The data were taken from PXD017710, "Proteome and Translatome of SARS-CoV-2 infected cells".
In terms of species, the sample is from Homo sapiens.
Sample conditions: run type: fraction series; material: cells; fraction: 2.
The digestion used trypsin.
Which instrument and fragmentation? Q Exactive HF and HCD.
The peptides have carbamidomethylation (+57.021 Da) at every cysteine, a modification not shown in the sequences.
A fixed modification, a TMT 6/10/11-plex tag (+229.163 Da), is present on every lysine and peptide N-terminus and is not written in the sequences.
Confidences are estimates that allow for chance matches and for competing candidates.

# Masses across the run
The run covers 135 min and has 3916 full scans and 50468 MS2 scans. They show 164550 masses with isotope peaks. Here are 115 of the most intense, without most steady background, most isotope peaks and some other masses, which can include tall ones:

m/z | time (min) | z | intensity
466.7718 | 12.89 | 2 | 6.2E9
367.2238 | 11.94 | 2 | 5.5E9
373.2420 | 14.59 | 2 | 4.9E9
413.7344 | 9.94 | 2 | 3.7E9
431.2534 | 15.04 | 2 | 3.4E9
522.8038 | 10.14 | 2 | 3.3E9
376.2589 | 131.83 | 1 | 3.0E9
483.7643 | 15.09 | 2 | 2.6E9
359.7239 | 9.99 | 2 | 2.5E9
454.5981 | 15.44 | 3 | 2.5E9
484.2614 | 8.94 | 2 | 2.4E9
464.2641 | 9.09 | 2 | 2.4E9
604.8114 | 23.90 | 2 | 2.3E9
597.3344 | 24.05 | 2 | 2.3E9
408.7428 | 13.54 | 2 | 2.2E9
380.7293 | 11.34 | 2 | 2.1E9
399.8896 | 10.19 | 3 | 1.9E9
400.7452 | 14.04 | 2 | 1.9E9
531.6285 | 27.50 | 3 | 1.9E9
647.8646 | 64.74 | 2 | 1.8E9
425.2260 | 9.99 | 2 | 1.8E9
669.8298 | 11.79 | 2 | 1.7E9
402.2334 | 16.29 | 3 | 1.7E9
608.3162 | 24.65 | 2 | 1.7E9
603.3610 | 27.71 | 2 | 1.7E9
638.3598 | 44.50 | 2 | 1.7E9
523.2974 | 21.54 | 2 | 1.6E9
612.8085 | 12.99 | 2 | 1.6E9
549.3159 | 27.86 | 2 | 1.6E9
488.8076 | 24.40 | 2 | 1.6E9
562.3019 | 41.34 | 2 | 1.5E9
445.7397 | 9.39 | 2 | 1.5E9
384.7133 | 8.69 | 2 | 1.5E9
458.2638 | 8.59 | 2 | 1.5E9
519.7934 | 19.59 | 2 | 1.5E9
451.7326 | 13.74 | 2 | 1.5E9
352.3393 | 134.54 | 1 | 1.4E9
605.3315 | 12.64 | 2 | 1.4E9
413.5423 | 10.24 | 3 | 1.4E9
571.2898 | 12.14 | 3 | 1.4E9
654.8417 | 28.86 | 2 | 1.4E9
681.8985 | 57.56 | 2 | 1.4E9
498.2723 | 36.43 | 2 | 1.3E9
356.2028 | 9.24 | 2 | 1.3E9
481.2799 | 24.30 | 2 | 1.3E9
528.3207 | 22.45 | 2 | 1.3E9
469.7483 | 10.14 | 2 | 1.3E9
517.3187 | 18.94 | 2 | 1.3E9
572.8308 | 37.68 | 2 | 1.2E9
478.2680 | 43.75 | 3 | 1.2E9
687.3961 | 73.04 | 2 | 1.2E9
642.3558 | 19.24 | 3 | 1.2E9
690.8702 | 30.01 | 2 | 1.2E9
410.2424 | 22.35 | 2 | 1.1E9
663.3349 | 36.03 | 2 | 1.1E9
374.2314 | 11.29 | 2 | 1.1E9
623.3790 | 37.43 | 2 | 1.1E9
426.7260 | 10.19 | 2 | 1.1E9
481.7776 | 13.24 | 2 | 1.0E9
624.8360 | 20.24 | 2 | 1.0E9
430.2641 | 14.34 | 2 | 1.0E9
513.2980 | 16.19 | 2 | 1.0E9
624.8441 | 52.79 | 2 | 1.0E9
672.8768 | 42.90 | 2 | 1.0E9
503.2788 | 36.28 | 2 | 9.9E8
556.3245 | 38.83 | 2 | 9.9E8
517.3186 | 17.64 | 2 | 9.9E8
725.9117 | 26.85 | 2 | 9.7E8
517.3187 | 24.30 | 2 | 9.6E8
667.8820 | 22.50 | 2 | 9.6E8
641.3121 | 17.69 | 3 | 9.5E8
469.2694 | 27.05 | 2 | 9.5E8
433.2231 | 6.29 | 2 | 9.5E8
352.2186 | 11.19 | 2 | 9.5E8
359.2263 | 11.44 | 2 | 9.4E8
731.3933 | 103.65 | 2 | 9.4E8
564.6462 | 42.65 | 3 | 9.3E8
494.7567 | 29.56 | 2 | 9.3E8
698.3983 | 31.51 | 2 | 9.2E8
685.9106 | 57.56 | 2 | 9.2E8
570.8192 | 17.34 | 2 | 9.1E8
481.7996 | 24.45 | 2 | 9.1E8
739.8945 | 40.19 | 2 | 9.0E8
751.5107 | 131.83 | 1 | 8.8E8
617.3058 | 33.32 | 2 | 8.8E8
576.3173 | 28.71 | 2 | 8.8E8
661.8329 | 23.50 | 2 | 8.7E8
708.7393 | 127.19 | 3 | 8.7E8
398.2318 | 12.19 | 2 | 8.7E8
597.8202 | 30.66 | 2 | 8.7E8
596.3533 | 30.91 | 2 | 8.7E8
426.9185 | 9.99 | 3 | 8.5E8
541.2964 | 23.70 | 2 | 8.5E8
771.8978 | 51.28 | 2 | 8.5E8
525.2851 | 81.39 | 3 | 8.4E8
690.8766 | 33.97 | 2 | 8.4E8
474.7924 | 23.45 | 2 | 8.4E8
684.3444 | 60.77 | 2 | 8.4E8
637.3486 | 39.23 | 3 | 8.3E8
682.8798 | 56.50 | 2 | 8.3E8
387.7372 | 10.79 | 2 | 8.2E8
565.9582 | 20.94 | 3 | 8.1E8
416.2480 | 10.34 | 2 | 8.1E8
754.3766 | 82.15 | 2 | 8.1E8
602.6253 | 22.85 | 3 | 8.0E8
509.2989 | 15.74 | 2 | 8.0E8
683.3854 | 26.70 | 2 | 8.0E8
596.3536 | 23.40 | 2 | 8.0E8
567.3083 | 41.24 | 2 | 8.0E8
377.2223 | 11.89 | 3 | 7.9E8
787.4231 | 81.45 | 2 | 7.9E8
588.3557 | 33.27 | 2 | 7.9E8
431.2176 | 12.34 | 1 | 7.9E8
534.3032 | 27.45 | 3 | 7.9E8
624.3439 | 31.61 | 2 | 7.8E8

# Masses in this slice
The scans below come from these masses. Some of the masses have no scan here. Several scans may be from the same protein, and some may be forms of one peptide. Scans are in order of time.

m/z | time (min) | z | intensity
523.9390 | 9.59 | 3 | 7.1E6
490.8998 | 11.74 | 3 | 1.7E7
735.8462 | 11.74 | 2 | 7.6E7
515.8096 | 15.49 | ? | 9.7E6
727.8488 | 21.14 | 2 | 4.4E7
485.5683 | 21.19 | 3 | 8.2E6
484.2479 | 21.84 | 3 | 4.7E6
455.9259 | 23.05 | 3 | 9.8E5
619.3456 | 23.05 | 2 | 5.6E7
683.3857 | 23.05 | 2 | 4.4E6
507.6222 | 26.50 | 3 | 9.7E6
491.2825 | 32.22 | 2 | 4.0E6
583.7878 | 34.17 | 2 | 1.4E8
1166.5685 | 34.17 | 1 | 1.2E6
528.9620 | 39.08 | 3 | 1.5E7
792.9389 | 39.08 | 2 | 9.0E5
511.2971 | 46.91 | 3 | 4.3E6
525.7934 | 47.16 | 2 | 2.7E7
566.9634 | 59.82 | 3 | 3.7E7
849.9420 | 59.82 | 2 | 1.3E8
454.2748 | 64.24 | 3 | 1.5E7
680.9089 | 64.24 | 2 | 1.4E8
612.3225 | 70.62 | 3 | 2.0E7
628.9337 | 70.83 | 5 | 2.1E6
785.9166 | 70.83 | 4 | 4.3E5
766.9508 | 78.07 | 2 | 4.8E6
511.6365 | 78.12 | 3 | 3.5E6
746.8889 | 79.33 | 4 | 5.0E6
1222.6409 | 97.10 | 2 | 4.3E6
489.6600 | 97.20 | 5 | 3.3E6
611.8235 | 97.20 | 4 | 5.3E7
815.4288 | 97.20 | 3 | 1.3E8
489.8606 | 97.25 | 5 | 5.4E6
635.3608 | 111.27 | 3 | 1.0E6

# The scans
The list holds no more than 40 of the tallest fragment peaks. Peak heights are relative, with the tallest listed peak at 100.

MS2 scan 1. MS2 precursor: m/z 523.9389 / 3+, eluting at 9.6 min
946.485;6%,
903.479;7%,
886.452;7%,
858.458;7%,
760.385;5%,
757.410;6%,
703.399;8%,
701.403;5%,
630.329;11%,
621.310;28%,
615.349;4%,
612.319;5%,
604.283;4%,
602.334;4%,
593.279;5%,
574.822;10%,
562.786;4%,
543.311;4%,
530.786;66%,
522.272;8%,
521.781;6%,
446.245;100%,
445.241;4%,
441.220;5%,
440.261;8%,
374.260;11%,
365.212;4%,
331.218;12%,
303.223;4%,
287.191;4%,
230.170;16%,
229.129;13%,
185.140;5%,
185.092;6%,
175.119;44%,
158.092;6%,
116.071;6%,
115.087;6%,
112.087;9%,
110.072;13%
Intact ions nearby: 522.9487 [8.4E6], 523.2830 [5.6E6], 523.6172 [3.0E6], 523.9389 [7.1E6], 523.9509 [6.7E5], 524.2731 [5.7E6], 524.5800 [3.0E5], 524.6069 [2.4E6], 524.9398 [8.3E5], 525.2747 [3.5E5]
Sequences that fit:
  TDPSVRPM[Oxidation]HER - confident, 99%
Peak identities: 446.245: b2, 530.786: y9-CH4SO^2, 175.119: y1, 621.310: y5-CH4SO, 230.170: intact tag, 110.072: imm. H, 331.218: b1, 630.329: b4, 112.087: imm. R-NH3, 440.261: PSVR internal, 158.092: y1-NH3, 185.092: PS internal, 441.220: y3, 612.319: b4-H2O, 303.223: a1, 562.786: y9^2, 602.334: a4

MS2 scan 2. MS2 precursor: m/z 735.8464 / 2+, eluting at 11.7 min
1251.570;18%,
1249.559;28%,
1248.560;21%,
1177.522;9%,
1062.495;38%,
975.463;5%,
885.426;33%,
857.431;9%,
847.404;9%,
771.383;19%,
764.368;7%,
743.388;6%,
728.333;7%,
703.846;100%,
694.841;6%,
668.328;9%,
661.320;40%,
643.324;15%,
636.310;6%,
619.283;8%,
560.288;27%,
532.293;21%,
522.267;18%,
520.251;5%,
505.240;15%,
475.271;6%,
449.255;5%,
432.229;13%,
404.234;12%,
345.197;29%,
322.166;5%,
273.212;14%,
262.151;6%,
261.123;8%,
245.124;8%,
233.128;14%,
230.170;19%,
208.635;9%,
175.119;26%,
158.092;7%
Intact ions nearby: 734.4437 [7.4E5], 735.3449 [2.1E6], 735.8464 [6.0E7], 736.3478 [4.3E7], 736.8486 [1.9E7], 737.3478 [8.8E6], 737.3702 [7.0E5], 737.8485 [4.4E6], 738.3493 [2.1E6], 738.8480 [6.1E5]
Sequences that fit:
  DSQM[Oxidation]QNPYSR - confident, 99%
Peak identities: 703.846: p-CH4SO^2, 1062.495: y9-CH4SO, 885.426: b6-CH4SO, 345.197: b1, 560.288: b3, 175.119: y1, 532.293: a3, 230.170: intact tag, 771.383: b5-CH4SO, 522.267: y4, 505.240: y4-NH3, 643.324: b4-CH4SO, 432.229: b2, 404.234: a2, 847.404: y7-CH4SO, 245.124: y2-NH3, 619.283: y5-NH3, 764.368: y6, 158.092: y1-NH3, 636.310: y5, 262.151: y2, 975.463: y8-CH4SO

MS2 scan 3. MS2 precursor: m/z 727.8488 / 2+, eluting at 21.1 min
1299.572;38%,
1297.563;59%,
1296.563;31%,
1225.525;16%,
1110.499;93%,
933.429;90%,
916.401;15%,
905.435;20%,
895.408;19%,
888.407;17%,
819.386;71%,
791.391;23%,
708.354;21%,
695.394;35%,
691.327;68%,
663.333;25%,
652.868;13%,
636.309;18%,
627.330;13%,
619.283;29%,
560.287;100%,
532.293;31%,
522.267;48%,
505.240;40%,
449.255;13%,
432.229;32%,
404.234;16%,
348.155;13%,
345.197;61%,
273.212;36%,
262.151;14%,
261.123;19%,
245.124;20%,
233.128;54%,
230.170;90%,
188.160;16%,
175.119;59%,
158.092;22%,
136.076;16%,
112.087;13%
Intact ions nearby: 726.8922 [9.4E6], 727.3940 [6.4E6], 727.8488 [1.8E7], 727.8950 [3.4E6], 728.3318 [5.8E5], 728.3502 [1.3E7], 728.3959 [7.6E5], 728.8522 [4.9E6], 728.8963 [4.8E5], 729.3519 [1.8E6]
Relative to scan 2, this peptide measures about 16.00 Da lighter. Shared peaks include scan 2's b1, b2, b3, y1, y2, y4 and y5.
Sequences that fit:
  DSQMQNPYSR - confident, 99%
Peak identities: 560.287: b3, 1110.499: y9, 933.429: b6, 230.170: intact tag, 819.386: b5, 691.327: b4, 345.197: b1, 175.119: y1, 233.128: PY-CO internal, 522.267: y4, 505.240: y4-NH3, 432.229: b2, 532.293: a3, 619.283: y5-NH3, 663.333: a4, 791.391: a5, 158.092: y1-NH3, 905.435: a6, 245.124: y2-NH3, 261.123: PY internal, 895.408: y7, 636.309: y5, 404.234: a2, 136.076: imm. Y, 916.401: b6-NH3, 262.151: y2, 112.087: imm. R-NH3, 348.155: PYS internal

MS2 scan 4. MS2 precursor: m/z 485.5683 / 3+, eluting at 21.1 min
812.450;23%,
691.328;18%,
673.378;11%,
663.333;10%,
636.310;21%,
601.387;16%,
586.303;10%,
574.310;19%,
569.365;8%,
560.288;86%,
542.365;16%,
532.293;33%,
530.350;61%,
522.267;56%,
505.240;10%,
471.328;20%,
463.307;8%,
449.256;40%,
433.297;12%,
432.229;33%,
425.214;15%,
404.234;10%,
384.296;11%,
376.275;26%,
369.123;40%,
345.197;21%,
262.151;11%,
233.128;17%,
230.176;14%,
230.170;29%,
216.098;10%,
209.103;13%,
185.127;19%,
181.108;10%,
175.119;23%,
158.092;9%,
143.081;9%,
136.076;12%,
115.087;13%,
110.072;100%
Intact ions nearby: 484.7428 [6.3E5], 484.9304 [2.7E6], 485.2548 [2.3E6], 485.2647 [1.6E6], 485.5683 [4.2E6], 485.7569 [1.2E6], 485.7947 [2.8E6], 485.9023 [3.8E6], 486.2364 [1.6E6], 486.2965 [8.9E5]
Same neutral mass as scan 3, in a different charge state and at about the same time. The peaks in common include scan 3's b1, b2, b3, b4, y1, y2, y4 and y5.
Sequences that fit:
  DSQMQNPYSR - confident, 99%
Peak identities: 560.288: b3, 522.267: y4, 432.229: b2, 532.293: a3, 230.170: intact tag, 175.119: y1, 345.197: b1, 636.310: y5, 691.328: b4, 425.214: y3, 136.076: imm. Y, 262.151: y2, 404.234: a2, 663.333: a4, 505.240: y4-NH3, 158.092: y1-NH3

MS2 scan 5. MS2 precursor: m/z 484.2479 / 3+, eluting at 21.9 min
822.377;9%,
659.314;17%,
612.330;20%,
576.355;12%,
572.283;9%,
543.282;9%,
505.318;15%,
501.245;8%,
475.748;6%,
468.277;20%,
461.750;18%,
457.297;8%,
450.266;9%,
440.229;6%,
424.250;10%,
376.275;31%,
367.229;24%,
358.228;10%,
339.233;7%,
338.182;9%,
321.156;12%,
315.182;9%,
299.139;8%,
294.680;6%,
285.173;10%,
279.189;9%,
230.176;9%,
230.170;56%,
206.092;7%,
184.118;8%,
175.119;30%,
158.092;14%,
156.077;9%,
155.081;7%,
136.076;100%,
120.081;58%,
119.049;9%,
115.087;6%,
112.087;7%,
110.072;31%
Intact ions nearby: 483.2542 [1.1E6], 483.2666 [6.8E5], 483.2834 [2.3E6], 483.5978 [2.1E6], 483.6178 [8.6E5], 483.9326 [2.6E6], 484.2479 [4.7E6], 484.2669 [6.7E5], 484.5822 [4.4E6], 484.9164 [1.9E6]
Sequences that fit:
  AGRDYSAYYR - confident, 99%
Peak identities: 136.076: imm. Y, 230.170: intact tag, 175.119: y1, 612.330: b4-NH3, 659.314: y5, 158.092: y1-NH3, 321.156: y2-NH3, 358.228: b2, 822.377: y6, 338.182: y2, 315.182: b4^2, 572.283: y4, 501.245: y3, 112.087: imm. R-NH3, 440.229: b6^2, 475.748: b7^2

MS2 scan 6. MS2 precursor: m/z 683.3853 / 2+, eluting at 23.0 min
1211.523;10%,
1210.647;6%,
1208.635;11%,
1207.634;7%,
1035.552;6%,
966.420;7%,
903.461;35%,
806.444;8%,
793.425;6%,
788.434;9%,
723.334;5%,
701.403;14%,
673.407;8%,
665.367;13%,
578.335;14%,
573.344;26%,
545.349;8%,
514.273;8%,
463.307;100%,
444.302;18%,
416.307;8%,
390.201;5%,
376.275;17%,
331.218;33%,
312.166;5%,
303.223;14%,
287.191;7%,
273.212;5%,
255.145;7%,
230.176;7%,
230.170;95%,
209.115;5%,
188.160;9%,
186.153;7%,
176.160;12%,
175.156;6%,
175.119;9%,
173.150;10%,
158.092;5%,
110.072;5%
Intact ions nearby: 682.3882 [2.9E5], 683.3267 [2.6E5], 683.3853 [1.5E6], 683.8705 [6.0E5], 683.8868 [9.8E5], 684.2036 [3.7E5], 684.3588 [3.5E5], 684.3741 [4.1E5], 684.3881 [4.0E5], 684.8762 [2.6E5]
Sequences that fit:
  TLEQSN[Deamidated]SK - confident, 99%
Peak identities: 463.307: y2, 230.170: intact tag, 903.461: b6, 331.218: b1, 573.344: b3, 444.302: b2, 376.275: y1, 303.223: a1, 701.403: b4, 578.335: y3, 665.367: y4, 788.434: b5, 545.349: a3, 416.307: a2, 673.407: a4, 1035.552: y7, 793.425: y5

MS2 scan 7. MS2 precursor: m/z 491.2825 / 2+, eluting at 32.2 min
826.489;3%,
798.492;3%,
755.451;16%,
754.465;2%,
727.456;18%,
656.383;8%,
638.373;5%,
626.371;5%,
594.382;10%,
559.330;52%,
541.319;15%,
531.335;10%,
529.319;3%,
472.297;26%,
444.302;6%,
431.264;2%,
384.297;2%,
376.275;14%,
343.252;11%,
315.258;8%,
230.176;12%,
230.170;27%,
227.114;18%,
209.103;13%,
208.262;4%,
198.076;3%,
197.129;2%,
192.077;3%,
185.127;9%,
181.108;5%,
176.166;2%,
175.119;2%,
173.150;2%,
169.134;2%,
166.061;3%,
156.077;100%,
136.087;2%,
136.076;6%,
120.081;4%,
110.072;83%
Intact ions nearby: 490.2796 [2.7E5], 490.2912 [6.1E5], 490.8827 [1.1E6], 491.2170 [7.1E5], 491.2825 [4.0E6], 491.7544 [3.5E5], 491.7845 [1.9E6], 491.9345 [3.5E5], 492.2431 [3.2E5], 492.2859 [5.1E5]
Sequences that fit:
  LESPVAH - confident, 99%
Peak identities: 156.077: y1, 110.072: imm. H, 559.330: b3, 230.170: intact tag, 472.297: b2, 727.456: a5, 227.114: y2, 755.451: b5, 541.319: b3-H2O, 209.103: y2-H2O, 343.252: b1, 531.335: a3, 656.383: b4, 315.258: a1, 444.302: a2, 638.373: b4-H2O, 826.489: b6, 798.492: a6, 197.129: PV internal, 169.134: PV-CO internal

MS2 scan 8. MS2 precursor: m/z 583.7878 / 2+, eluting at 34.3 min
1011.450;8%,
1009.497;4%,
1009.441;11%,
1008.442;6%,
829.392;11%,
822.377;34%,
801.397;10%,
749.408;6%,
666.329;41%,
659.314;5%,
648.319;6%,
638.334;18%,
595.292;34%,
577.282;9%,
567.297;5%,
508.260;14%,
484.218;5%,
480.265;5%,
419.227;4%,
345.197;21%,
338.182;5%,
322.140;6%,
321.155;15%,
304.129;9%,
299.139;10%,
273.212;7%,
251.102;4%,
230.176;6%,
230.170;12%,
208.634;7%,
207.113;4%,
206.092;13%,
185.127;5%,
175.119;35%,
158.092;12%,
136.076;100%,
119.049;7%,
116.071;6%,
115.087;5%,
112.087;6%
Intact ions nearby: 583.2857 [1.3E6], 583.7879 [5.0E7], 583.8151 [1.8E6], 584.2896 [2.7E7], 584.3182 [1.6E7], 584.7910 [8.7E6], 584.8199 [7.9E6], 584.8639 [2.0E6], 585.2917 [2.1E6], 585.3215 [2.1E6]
Relative to scan 5, this peptide measures about 284.16 Da lighter. Recurring here: scan 5's y1, y2, y5 and y6.
Sequences that fit:
  DYSAYYR - confident, 99%
Peak identities: 136.076: imm. Y, 666.329: b4, 175.119: y1, 595.292: b3, 822.377: y6, 345.197: b1, 638.334: a4, 321.155: y2-NH3, 508.260: b2, 158.092: y1-NH3, 230.170: intact tag, 829.392: b5, 801.397: a5, 304.129: YSA-H2O internal, 577.282: b3-H2O, 648.319: b4-H2O, 112.087: imm. R-NH3, 322.140: YSA internal, 567.297: a3, 480.265: a2, 659.314: y5, 484.218: y3-NH3, 338.182: y2, 251.102: YS internal

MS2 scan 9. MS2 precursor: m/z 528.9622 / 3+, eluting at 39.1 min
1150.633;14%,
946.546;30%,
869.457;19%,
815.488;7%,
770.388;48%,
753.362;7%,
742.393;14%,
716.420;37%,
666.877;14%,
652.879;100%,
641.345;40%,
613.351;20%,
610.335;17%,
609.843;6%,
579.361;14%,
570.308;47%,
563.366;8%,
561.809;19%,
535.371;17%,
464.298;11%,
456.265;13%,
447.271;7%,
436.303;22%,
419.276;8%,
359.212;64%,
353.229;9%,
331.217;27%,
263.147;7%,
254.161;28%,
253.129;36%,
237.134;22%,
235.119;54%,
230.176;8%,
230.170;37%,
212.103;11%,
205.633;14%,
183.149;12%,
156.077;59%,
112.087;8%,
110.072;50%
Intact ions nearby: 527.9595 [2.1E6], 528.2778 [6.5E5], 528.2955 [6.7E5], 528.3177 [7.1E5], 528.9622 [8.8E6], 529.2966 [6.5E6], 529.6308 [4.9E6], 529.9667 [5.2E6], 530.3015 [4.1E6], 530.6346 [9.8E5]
Sequences that fit:
  EPNAEVPRPIPH - confident, 99%
Peak identities: 359.212: b1, 156.077: y1, 235.119: y2-H2O, 110.072: imm. H, 770.388: b5, 570.308: b3, 641.345: b4, 230.170: intact tag, 716.420: y6, 253.129: y2, 254.161: PR internal, 331.217: a1, 613.351: a4, 561.809: b8^2, 869.457: b6, 610.335: b9^2, 742.393: a5, 666.877: b10^2, 456.265: b2, 212.103: PN internal, 464.298: PRPI internal, 353.229: VPR internal, 112.087: imm. R-NH3, 815.488: y7, 753.362: b5-NH3

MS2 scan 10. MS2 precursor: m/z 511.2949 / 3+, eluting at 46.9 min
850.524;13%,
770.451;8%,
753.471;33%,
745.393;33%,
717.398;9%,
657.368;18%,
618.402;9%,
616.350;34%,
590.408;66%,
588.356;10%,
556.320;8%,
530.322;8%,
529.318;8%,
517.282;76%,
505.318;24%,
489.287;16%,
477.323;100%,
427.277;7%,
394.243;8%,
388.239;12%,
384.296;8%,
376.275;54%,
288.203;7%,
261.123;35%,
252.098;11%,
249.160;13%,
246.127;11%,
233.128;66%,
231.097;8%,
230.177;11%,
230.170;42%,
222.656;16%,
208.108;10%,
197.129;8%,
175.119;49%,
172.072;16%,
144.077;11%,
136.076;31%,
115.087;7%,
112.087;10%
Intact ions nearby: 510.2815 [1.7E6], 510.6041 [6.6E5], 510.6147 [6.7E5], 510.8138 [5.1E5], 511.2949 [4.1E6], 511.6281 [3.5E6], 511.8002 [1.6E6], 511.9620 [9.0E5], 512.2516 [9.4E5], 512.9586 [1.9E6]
Sequences that fit:
  GTEVQ[Deamidated]LTELRR - confident, 99%
Peak identities: 517.282: b3, 175.119: y1, 230.170: intact tag, 616.350: b4, 745.393: b5, 657.368: y5-NH3, 489.287: a3, 222.656: y3^2, 388.239: b2, 588.356: a4, 112.087: imm. R-NH3, 717.398: a5, 770.451: y6-NH3, 394.243: y6^2, 556.320: y4-NH3, 427.277: y3-NH3

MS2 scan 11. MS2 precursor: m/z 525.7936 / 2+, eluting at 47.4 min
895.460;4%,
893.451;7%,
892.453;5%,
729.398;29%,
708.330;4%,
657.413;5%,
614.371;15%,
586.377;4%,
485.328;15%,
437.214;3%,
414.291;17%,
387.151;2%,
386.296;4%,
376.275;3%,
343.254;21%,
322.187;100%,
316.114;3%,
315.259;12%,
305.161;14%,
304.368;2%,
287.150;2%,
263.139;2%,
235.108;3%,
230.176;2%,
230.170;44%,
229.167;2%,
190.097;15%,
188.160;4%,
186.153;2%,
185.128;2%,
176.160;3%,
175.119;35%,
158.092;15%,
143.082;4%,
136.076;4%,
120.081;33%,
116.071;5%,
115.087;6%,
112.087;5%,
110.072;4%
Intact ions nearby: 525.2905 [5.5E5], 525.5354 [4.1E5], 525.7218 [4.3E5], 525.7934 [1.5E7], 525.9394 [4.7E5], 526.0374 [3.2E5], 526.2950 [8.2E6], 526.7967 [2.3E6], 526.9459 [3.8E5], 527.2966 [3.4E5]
Sequences that fit:
  LAAEDFR - confident, 99%
Peak identities: 322.187: y2, 230.170: intact tag, 175.119: y1, 120.081: imm. F, 729.398: b5, 343.254: b1, 414.291: b2, 158.092: y1-NH3, 485.328: b3, 614.371: b4, 305.161: y2-NH3, 315.259: a1, 115.087: AA-CO internal, 112.087: imm. R-NH3, 586.377: a4, 708.330: y6, 386.296: a2, 143.082: AA internal, 437.214: y3, 316.114: AED internal, 387.151: AAED internal

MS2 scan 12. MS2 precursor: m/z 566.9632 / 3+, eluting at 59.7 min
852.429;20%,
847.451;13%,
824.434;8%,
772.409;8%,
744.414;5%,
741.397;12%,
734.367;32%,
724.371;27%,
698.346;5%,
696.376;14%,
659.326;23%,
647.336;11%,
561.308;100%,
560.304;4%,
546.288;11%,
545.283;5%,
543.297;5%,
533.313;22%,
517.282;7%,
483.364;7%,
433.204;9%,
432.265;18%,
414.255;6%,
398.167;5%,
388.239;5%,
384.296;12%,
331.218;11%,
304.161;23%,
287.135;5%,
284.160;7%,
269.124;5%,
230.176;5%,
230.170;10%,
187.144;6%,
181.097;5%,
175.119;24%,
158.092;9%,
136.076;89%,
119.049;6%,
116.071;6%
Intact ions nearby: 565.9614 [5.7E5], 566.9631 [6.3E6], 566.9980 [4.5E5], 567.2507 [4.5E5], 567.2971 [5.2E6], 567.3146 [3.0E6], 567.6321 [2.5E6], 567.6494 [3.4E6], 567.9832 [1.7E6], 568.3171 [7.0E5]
Sequences that fit:
  TTEYQLSTLEER - confident, 99%
Peak identities: 561.308: b3, 136.076: imm. Y, 734.367: y6, 724.371: b4, 175.119: y1, 304.161: y2, 533.313: a3, 852.429: b5, 432.265: b2, 696.376: a4, 847.451: y7, 546.288: y4, 331.218: b1, 647.336: y5, 230.170: intact tag, 158.092: y1-NH3, 433.204: y3, 824.434: a5, 414.255: b2-H2O, 543.297: b3-H2O, 287.135: y2-NH3

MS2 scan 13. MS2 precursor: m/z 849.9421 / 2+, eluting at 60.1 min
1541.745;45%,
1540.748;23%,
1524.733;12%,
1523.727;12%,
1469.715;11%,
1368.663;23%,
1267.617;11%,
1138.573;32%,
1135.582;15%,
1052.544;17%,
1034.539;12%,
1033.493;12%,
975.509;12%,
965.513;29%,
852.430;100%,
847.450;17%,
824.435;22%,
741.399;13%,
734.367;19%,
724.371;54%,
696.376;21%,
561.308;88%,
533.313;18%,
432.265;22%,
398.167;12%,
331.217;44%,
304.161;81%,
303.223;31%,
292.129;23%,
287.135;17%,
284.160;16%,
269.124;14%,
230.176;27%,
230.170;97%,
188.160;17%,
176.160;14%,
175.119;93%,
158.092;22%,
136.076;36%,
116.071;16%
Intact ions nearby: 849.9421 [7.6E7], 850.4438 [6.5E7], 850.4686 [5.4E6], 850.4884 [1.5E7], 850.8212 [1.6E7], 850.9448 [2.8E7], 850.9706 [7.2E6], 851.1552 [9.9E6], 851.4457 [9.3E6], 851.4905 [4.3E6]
Same neutral mass as scan 12, at another charge and at about the same time. Recurring here: scan 12's b2, b3, b4, b5, y1, y2, y6 and y7.
Sequences that fit:
  TTEYQLSTLEER - confident, 99%
Peak identities: 852.430: b5, 230.170: intact tag, 175.119: y1, 561.308: b3, 304.161: y2, 724.371: b4, 331.217: b1, 136.076: imm. Y, 1138.573: y9, 303.223: a1, 965.513: b6, 292.129: YQ internal, 1368.663: y11, 158.092: y1-NH3, 432.265: b2, 824.435: a5, 696.376: a4, 734.367: y6, 533.313: a3, 1052.544: b7, 847.450: y7, 287.135: y2-NH3, 1135.582: b8-H2O, 975.509: y8, 1034.539: b7-H2O, 1267.617: y10

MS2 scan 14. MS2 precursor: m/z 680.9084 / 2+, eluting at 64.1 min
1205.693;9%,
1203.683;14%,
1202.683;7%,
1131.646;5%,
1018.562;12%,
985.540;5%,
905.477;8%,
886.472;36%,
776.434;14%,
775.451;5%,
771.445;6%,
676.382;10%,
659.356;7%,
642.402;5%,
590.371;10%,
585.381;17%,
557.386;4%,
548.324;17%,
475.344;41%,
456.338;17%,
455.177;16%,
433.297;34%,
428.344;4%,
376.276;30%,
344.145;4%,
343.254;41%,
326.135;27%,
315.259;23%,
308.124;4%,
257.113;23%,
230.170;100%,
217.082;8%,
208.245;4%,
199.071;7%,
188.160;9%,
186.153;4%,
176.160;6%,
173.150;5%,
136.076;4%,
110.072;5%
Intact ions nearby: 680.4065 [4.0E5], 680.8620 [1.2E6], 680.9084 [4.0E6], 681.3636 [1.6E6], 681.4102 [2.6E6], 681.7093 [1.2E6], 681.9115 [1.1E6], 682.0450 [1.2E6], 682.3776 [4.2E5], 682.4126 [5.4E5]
Sequences that fit:
  LLEGEDVK - confident, 99%
Peak identities: 230.170: intact tag, 475.344: y2, 343.254: b1, 886.472: b6, 376.276: y1, 326.135: EDV-H2O internal, 315.259: a1, 456.338: b2, 585.381: b3, 776.434: y5, 1018.562: y7, 590.371: y3, 905.477: y6, 771.445: b5, 985.540: b7, 642.402: b4, 344.145: EDV internal, 557.386: a3, 428.344: a2

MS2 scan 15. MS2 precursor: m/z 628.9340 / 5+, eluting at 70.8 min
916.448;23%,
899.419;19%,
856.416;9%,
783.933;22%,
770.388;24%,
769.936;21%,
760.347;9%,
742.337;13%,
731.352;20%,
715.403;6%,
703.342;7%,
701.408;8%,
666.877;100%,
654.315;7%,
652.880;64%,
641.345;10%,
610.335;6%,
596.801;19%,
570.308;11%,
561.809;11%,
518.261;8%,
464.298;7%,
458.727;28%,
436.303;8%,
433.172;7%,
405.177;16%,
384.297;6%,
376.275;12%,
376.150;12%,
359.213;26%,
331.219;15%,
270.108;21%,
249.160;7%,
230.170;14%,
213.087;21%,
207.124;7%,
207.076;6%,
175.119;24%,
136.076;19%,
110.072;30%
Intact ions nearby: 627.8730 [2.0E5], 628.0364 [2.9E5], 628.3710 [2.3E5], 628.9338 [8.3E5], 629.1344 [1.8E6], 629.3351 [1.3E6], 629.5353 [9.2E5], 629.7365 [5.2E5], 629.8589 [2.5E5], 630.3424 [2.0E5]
Against scan 9, this peptide measures about 1555.77 Da heavier. Recurring here: scan 9's b1, b3, b4, b5, b8^2, b9^2 and b10^2.
Sequences that fit:
  EPNAEVPRPIPHIGPDYIPTEEERR - confident, 99%
Peak identities: 666.877: b10^2, 110.072: imm. H, 458.727: y7^2, 359.213: b1, 175.119: y1, 770.388: b5, 916.448: y7, 783.933: b12^2, 270.108: GPD internal, 213.087: PD internal, 731.352: y12^2, 136.076: imm. Y, 596.801: y9^2, 899.419: y7-NH3, 331.219: y2, 230.170: intact tag, 742.337: PTEEER internal, 376.150: PDY internal, 570.308: b3, 561.809: b8^2, 641.345: b4, 856.416: y14^2, 464.298: PRPI internal, 433.172: GPDY internal, 654.315: y10^2, 610.335: b9^2, 715.403: b11^2

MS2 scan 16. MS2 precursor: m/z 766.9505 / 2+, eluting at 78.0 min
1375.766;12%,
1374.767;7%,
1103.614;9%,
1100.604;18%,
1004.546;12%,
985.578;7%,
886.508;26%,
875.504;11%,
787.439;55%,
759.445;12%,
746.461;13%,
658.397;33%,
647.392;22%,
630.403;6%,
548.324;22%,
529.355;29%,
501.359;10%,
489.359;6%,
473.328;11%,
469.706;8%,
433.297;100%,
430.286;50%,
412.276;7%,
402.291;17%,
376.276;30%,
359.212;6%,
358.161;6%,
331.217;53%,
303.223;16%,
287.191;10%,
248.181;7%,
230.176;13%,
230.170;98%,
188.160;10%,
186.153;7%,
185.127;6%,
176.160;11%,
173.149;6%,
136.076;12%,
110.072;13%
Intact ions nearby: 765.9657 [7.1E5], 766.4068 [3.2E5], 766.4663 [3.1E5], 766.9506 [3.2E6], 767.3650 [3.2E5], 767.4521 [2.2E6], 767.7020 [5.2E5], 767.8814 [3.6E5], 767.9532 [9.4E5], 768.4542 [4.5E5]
Sequences that fit:
  TVVQ[Deamidated]EVVDGK - confident, 99%
Peak identities: 433.297: y2, 230.170: intact tag, 787.439: b5, 331.217: b1, 430.286: b2, 658.397: b4, 376.276: y1, 529.355: b3, 886.508: b6, 647.392: y4, 548.324: y3, 1100.604: b8, 402.291: a2, 303.223: a1, 746.461: y5, 1004.546: y7, 759.445: a5, 875.504: y6, 501.359: a3, 1103.614: y8, 985.578: b7, 412.276: b2-H2O, 358.161: VQ[Deamidated]E internal, 630.403: a4

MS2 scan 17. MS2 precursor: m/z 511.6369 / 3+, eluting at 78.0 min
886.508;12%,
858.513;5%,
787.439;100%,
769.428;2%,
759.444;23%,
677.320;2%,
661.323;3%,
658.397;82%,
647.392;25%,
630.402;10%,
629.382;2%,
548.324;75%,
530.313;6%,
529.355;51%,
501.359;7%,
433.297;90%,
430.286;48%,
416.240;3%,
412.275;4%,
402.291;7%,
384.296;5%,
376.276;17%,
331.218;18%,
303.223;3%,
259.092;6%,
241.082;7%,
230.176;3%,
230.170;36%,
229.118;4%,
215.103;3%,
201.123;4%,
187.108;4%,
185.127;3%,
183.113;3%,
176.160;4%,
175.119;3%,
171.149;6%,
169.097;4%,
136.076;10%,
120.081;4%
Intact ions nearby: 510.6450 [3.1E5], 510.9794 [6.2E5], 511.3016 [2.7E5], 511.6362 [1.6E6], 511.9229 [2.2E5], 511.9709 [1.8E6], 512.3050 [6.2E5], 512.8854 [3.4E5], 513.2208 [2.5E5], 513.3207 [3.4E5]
Same neutral mass as scan 16, at another charge and at about the same time. The peaks in common include that scan's b3, b4, b5, b6, y1, y2, y3 and y4.
Sequences that fit:
  TVVQ[Deamidated]EVVDGK - confident, 99%
Peak identities: 787.439: b5, 433.297: y2, 658.397: b4, 548.324: y3, 529.355: b3, 430.286: b2, 230.170: intact tag, 647.392: y4, 759.444: a5, 331.218: b1, 376.276: y1, 886.508: b6, 630.402: a4, 402.291: a2, 241.082: Q[Deamidated]E-H2O internal, 501.359: a3, 530.313: y3-H2O, 259.092: Q[Deamidated]E internal, 858.513: a6, 201.123: VQ[Deamidated]-CO internal, 187.108: VD-CO internal, 412.275: b2-H2O, 229.118: VQ[Deamidated] internal, 215.103: VD internal, 303.223: a1, 769.428: b5-H2O, 629.382: y4-H2O

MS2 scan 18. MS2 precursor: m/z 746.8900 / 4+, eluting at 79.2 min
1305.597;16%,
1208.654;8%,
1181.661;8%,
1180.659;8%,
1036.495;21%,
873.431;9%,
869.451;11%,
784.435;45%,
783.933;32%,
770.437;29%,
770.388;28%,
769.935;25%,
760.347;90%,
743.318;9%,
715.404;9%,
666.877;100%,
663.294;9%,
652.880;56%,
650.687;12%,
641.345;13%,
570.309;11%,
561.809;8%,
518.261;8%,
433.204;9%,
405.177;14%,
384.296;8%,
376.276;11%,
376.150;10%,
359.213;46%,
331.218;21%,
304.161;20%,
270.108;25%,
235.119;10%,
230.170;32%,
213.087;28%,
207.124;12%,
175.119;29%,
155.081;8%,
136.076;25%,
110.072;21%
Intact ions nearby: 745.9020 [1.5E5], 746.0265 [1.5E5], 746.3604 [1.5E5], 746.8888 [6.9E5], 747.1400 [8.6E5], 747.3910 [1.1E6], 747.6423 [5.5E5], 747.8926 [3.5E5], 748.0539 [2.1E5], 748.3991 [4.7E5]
Relative to scan 15, the neutral mass is about 156.10 Da lighter. Recurring here: that scan's b3, b4, b5, b8^2, b10^2, b11^2, b12^2 and y1. Shifted by that mass: that scan's y7 to 760.347 (y6 here).
Sequences that fit:
  EPNAEVPRPIPHIGPDYIPTEEER - confident, 99%
Peak identities: 666.877: b10^2, 760.347: y6, 359.213: b1, 784.435: b12^2 13C, 230.170: intact tag, 783.933: b12^2, 175.119: y1, 213.087: PD internal, 770.388: b5, 270.108: GPD internal, 136.076: imm. Y, 110.072: imm. H, 331.218: a1, 1036.495: y8, 304.161: y2, 1305.597: y11, 641.345: b4, 207.124: PH-CO internal, 869.451: b6, 570.309: b3, 376.150: PDY internal, 235.119: PH internal, 873.431: y7, 433.204: y3, 715.404: b11^2, 663.294: y5, 743.318: y6-NH3, 561.809: b8^2, 155.081: GP internal

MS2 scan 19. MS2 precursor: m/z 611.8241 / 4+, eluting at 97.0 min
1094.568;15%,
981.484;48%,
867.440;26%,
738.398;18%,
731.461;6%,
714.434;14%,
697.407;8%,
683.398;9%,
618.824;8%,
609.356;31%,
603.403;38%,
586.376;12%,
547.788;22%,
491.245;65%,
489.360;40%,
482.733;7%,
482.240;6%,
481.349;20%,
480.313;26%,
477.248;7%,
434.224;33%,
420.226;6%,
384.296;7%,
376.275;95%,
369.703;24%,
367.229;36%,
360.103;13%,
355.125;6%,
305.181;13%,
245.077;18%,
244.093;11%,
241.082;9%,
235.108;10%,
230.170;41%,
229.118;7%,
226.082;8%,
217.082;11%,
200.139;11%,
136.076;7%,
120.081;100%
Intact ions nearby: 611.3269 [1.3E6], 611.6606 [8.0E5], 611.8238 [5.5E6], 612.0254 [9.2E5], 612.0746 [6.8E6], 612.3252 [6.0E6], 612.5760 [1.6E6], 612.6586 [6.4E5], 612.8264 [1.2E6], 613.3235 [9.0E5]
Sequences that fit:
  HIEEENLIDEDFQNLK - confident, 99%
Peak identities: 120.081: imm. F, 376.275: y1, 491.245: b6^2, 981.484: b6, 230.170: intact tag, 489.360: y2, 603.403: y3, 367.229: b1, 434.224: b5^2, 609.356: b3, 480.313: b2, 867.440: b5, 369.703: b4^2, 547.788: b7^2, 738.398: b4, 245.077: DE internal, 1094.568: b7, 714.434: y4-NH3, 305.181: b3^2, 360.103: DED internal, 586.376: y3-NH3, 244.093: EN internal, 217.082: DE-CO internal, 226.082: EN-H2O internal, 229.118: ID internal, 482.733: b6-NH3^2, 482.240: b6-H2O^2, 731.461: y4

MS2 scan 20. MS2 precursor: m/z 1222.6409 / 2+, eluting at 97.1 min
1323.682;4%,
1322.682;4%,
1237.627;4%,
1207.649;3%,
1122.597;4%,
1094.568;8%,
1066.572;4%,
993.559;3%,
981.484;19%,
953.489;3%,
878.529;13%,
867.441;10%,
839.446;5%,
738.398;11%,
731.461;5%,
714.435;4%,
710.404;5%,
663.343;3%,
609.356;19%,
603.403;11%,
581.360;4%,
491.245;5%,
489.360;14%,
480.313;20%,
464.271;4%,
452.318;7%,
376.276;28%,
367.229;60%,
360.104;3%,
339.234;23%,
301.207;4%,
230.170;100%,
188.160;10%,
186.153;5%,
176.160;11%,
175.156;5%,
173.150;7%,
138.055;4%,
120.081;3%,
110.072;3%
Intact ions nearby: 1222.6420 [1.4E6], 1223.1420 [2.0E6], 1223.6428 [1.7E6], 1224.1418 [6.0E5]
Same neutral mass as scan 19, at another charge and at about the same time. The peaks in common include scan 19's b4, b5, b6, b7, y1, y2, y3 and y4.
Sequences that fit:
  HIEEENLIDEDFQNLK - confident, 99%
Peak identities: 230.170: intact tag, 367.229: b1, 376.276: y1, 339.234: a1, 480.313: b2, 981.484: b6, 609.356: b3, 489.360: y2, 878.529: y5, 738.398: b4, 603.403: y3, 867.441: b5, 1094.568: b7, 452.318: a2, 839.446: a5, 731.461: y4, 710.404: a4, 1122.597: y7, 1323.682: b9 13C, 1237.627: y8, 1066.572: a7, 1322.682: b9, 581.360: a3, 714.435: y4-NH3, 110.072: imm. H, 953.489: a6, 120.081: imm. F, 360.104: DED internal, 993.559: y6, 1207.649: b8

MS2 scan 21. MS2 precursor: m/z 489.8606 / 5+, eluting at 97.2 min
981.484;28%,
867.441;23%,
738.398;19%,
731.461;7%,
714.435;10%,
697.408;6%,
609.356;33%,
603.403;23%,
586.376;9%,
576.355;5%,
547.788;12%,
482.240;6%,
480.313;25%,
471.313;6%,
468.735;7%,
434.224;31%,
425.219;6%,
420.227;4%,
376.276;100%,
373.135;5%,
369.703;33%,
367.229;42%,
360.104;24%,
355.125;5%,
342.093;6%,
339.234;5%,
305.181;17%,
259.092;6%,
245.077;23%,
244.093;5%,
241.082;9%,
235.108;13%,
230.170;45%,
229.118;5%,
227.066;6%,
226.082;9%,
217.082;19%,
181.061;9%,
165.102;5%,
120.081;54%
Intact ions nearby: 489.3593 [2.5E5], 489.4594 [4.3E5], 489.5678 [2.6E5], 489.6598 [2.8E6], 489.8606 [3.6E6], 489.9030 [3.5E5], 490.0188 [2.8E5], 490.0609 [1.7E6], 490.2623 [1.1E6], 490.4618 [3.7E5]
Sequences that fit:
  HIEEENLIDEDFQNLK picked at isotope +1 - confident, 99%
Peak identities: 376.276: y1, 120.081: imm. F, 230.170: intact tag, 367.229: b1, 369.703: b4^2, 609.356: b3, 434.224: b5^2, 981.484: b6, 480.313: b2, 360.104: DED internal, 867.441: b5, 245.077: DE internal, 603.403: y3, 738.398: b4, 217.082: DE-CO internal, 305.181: b3^2, 547.788: b7^2, 714.435: y4-NH3, 241.082: EE-H2O internal, 586.376: y3-NH3, 226.082: EN-H2O internal, 731.461: y4, 227.066: DE-H2O internal, 342.093: DED-H2O internal, 482.240: b6-H2O^2, 259.092: EE internal, 425.219: b5-H2O^2, 373.135: EEN internal, 339.234: a1, 355.125: EEN-H2O internal, 244.093: EN internal, 229.118: ID internal

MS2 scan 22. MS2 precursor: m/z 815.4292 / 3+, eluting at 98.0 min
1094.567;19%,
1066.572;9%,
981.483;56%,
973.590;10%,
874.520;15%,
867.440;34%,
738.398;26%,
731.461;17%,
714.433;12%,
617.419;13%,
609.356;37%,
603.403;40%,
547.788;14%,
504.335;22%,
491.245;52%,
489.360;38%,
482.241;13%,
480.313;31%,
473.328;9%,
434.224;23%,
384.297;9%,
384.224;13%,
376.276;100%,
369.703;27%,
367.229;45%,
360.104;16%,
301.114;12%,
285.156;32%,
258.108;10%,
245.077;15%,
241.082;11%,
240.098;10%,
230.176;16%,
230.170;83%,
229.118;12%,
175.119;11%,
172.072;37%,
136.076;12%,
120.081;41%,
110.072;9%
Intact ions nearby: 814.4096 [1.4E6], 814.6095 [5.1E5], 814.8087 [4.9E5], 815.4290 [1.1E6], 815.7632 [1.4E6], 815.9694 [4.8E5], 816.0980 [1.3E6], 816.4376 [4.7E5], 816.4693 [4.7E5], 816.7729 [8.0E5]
Same neutral mass as scan 20, at another charge. The peaks in common include that scan's b4, b5, b6, b7, y1, y2, y3 and y4.
Sequences that fit:
  HIEEENLIDEDFQNLK - confident, 99%
Peak identities: 376.276: y1, 230.170: intact tag, 981.483: b6, 491.245: b6^2, 367.229: b1, 120.081: imm. F, 603.403: y3, 489.360: y2, 609.356: b3, 867.440: b5, 480.313: b2, 369.703: b4^2, 738.398: b4, 434.224: b5^2, 1094.567: b7, 731.461: y4, 360.104: DED internal, 245.077: DE internal, 547.788: b7^2, 482.241: b6-H2O^2, 229.118: ID internal, 714.433: y4-NH3, 1066.572: a7, 110.072: imm. H

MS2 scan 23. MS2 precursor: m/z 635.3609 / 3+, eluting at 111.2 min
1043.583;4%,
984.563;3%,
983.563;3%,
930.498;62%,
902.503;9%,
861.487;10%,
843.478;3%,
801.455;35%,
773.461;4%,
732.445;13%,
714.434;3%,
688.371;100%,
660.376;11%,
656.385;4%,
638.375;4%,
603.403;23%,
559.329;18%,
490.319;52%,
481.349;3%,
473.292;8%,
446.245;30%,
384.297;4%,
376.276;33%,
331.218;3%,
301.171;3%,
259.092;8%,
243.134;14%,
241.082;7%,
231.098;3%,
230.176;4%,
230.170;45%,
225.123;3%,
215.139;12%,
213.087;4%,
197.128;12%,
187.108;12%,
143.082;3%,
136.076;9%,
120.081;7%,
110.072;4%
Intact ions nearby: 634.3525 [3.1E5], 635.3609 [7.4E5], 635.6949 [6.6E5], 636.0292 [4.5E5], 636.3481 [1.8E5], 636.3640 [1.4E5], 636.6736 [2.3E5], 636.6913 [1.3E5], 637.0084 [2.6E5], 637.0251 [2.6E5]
Sequences that fit:
  TDLEIQ[Deamidated]IEELNK - confident, 99%
Peak identities: 688.371: b4, 930.498: b6, 490.319: y2, 230.170: intact tag, 801.455: b5, 376.276: y1, 446.245: b2, 603.403: y3, 559.329: b3, 243.134: LE internal, 732.445: y4, 215.139: LE-CO internal, 660.376: a4, 861.487: y5, 902.503: a6, 473.292: y2-NH3, 259.092: EE internal, 241.082: EE-H2O internal, 773.461: a5, 1043.583: b7, 714.434: y4-H2O, 231.098: EE-CO internal, 225.123: LE-H2O internal, 843.478: y5-H2O, 331.218: b1

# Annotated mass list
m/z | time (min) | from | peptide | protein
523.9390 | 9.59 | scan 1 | TDPSVRPM[Oxidation]HER | OCIAD1
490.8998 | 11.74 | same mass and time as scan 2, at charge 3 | DSQM[Oxidation]QNPYSR | MUC13
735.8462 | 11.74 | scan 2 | DSQM[Oxidation]QNPYSR | MUC13
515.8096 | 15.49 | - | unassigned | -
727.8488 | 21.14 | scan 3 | DSQMQNPYSR | MUC13
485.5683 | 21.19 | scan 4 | DSQMQNPYSR | MUC13
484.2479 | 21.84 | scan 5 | AGRDYSAYYR | KRT20 (or a close relative)
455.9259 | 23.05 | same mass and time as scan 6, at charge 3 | TLEQSN[Deamidated]SK | KRT20 (or a close relative)
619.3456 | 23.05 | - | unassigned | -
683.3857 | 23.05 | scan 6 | TLEQSN[Deamidated]SK | KRT20 (or a close relative)
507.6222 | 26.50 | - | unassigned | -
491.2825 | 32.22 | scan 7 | LESPVAH | SYVN1
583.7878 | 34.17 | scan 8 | DYSAYYR | KRT20 (or a close relative)
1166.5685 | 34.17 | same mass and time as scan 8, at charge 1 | DYSAYYR | KRT20 (or a close relative)
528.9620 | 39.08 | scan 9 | EPNAEVPRPIPH | OCIAD1
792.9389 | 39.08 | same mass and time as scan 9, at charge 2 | EPNAEVPRPIPH | OCIAD1
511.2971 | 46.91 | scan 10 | GTEVQ[Deamidated]LTELRR | KRT20 (or a close relative)
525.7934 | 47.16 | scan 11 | LAAEDFR | KRT20 (or a close relative)
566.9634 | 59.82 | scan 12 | TTEYQLSTLEER | KRT20 (or a close relative)
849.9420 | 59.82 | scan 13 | TTEYQLSTLEER | KRT20 (or a close relative)
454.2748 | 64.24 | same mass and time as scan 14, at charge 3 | LLEGEDVK | KRT20 (or a close relative)
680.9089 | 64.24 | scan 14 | LLEGEDVK | KRT20 (or a close relative)
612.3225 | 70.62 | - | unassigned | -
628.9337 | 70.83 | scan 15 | EPNAEVPRPIPHIGPDYIPTEEERR | OCIAD1
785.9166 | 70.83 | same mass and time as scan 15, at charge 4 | EPNAEVPRPIPHIGPDYIPTEEERR | OCIAD1
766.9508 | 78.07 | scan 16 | TVVQ[Deamidated]EVVDGK | KRT20 (or a close relative)
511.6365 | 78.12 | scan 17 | TVVQ[Deamidated]EVVDGK | KRT20 (or a close relative)
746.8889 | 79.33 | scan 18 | EPNAEVPRPIPHIGPDYIPTEEER | OCIAD1
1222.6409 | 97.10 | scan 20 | HIEEENLIDEDFQNLK | MUC13
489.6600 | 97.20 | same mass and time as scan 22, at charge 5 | HIEEENLIDEDFQNLK | MUC13
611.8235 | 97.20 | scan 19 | HIEEENLIDEDFQNLK | MUC13
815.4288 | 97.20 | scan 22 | HIEEENLIDEDFQNLK | MUC13
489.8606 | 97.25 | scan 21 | HIEEENLIDEDFQNLK picked at isotope +1 | MUC13
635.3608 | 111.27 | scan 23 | TDLEIQ[Deamidated]IEELNK | KRT20 (or a close relative)

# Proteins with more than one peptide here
- Scans 1, 9, 15 and 18: 4 peptides of OCIA domain-containing protein 1 (OCIAD1, Q9NX40). These scans cover residues 9-33 and 218-228 of its 245 residues.
- Scans 2, 3, 4, 19, 20, 21 and 22: 2 peptides of Mucin-13 (MUC13, Q9H3R2). These scans cover residues 453-468 and 494-503 of its 512 residues.
- Scans 5, 6, 8, 10, 11, 12, 13, 14, 16, 17 and 23: 9 peptides of Keratin, type I cytoskeletal 20 (KRT20, P35900). These scans cover residues 90-97, 113-122, 150-156, 188-199, 281-291, 373-392 and 402-411 of its 424 residues. 1 of the peptides could also come from a close relative.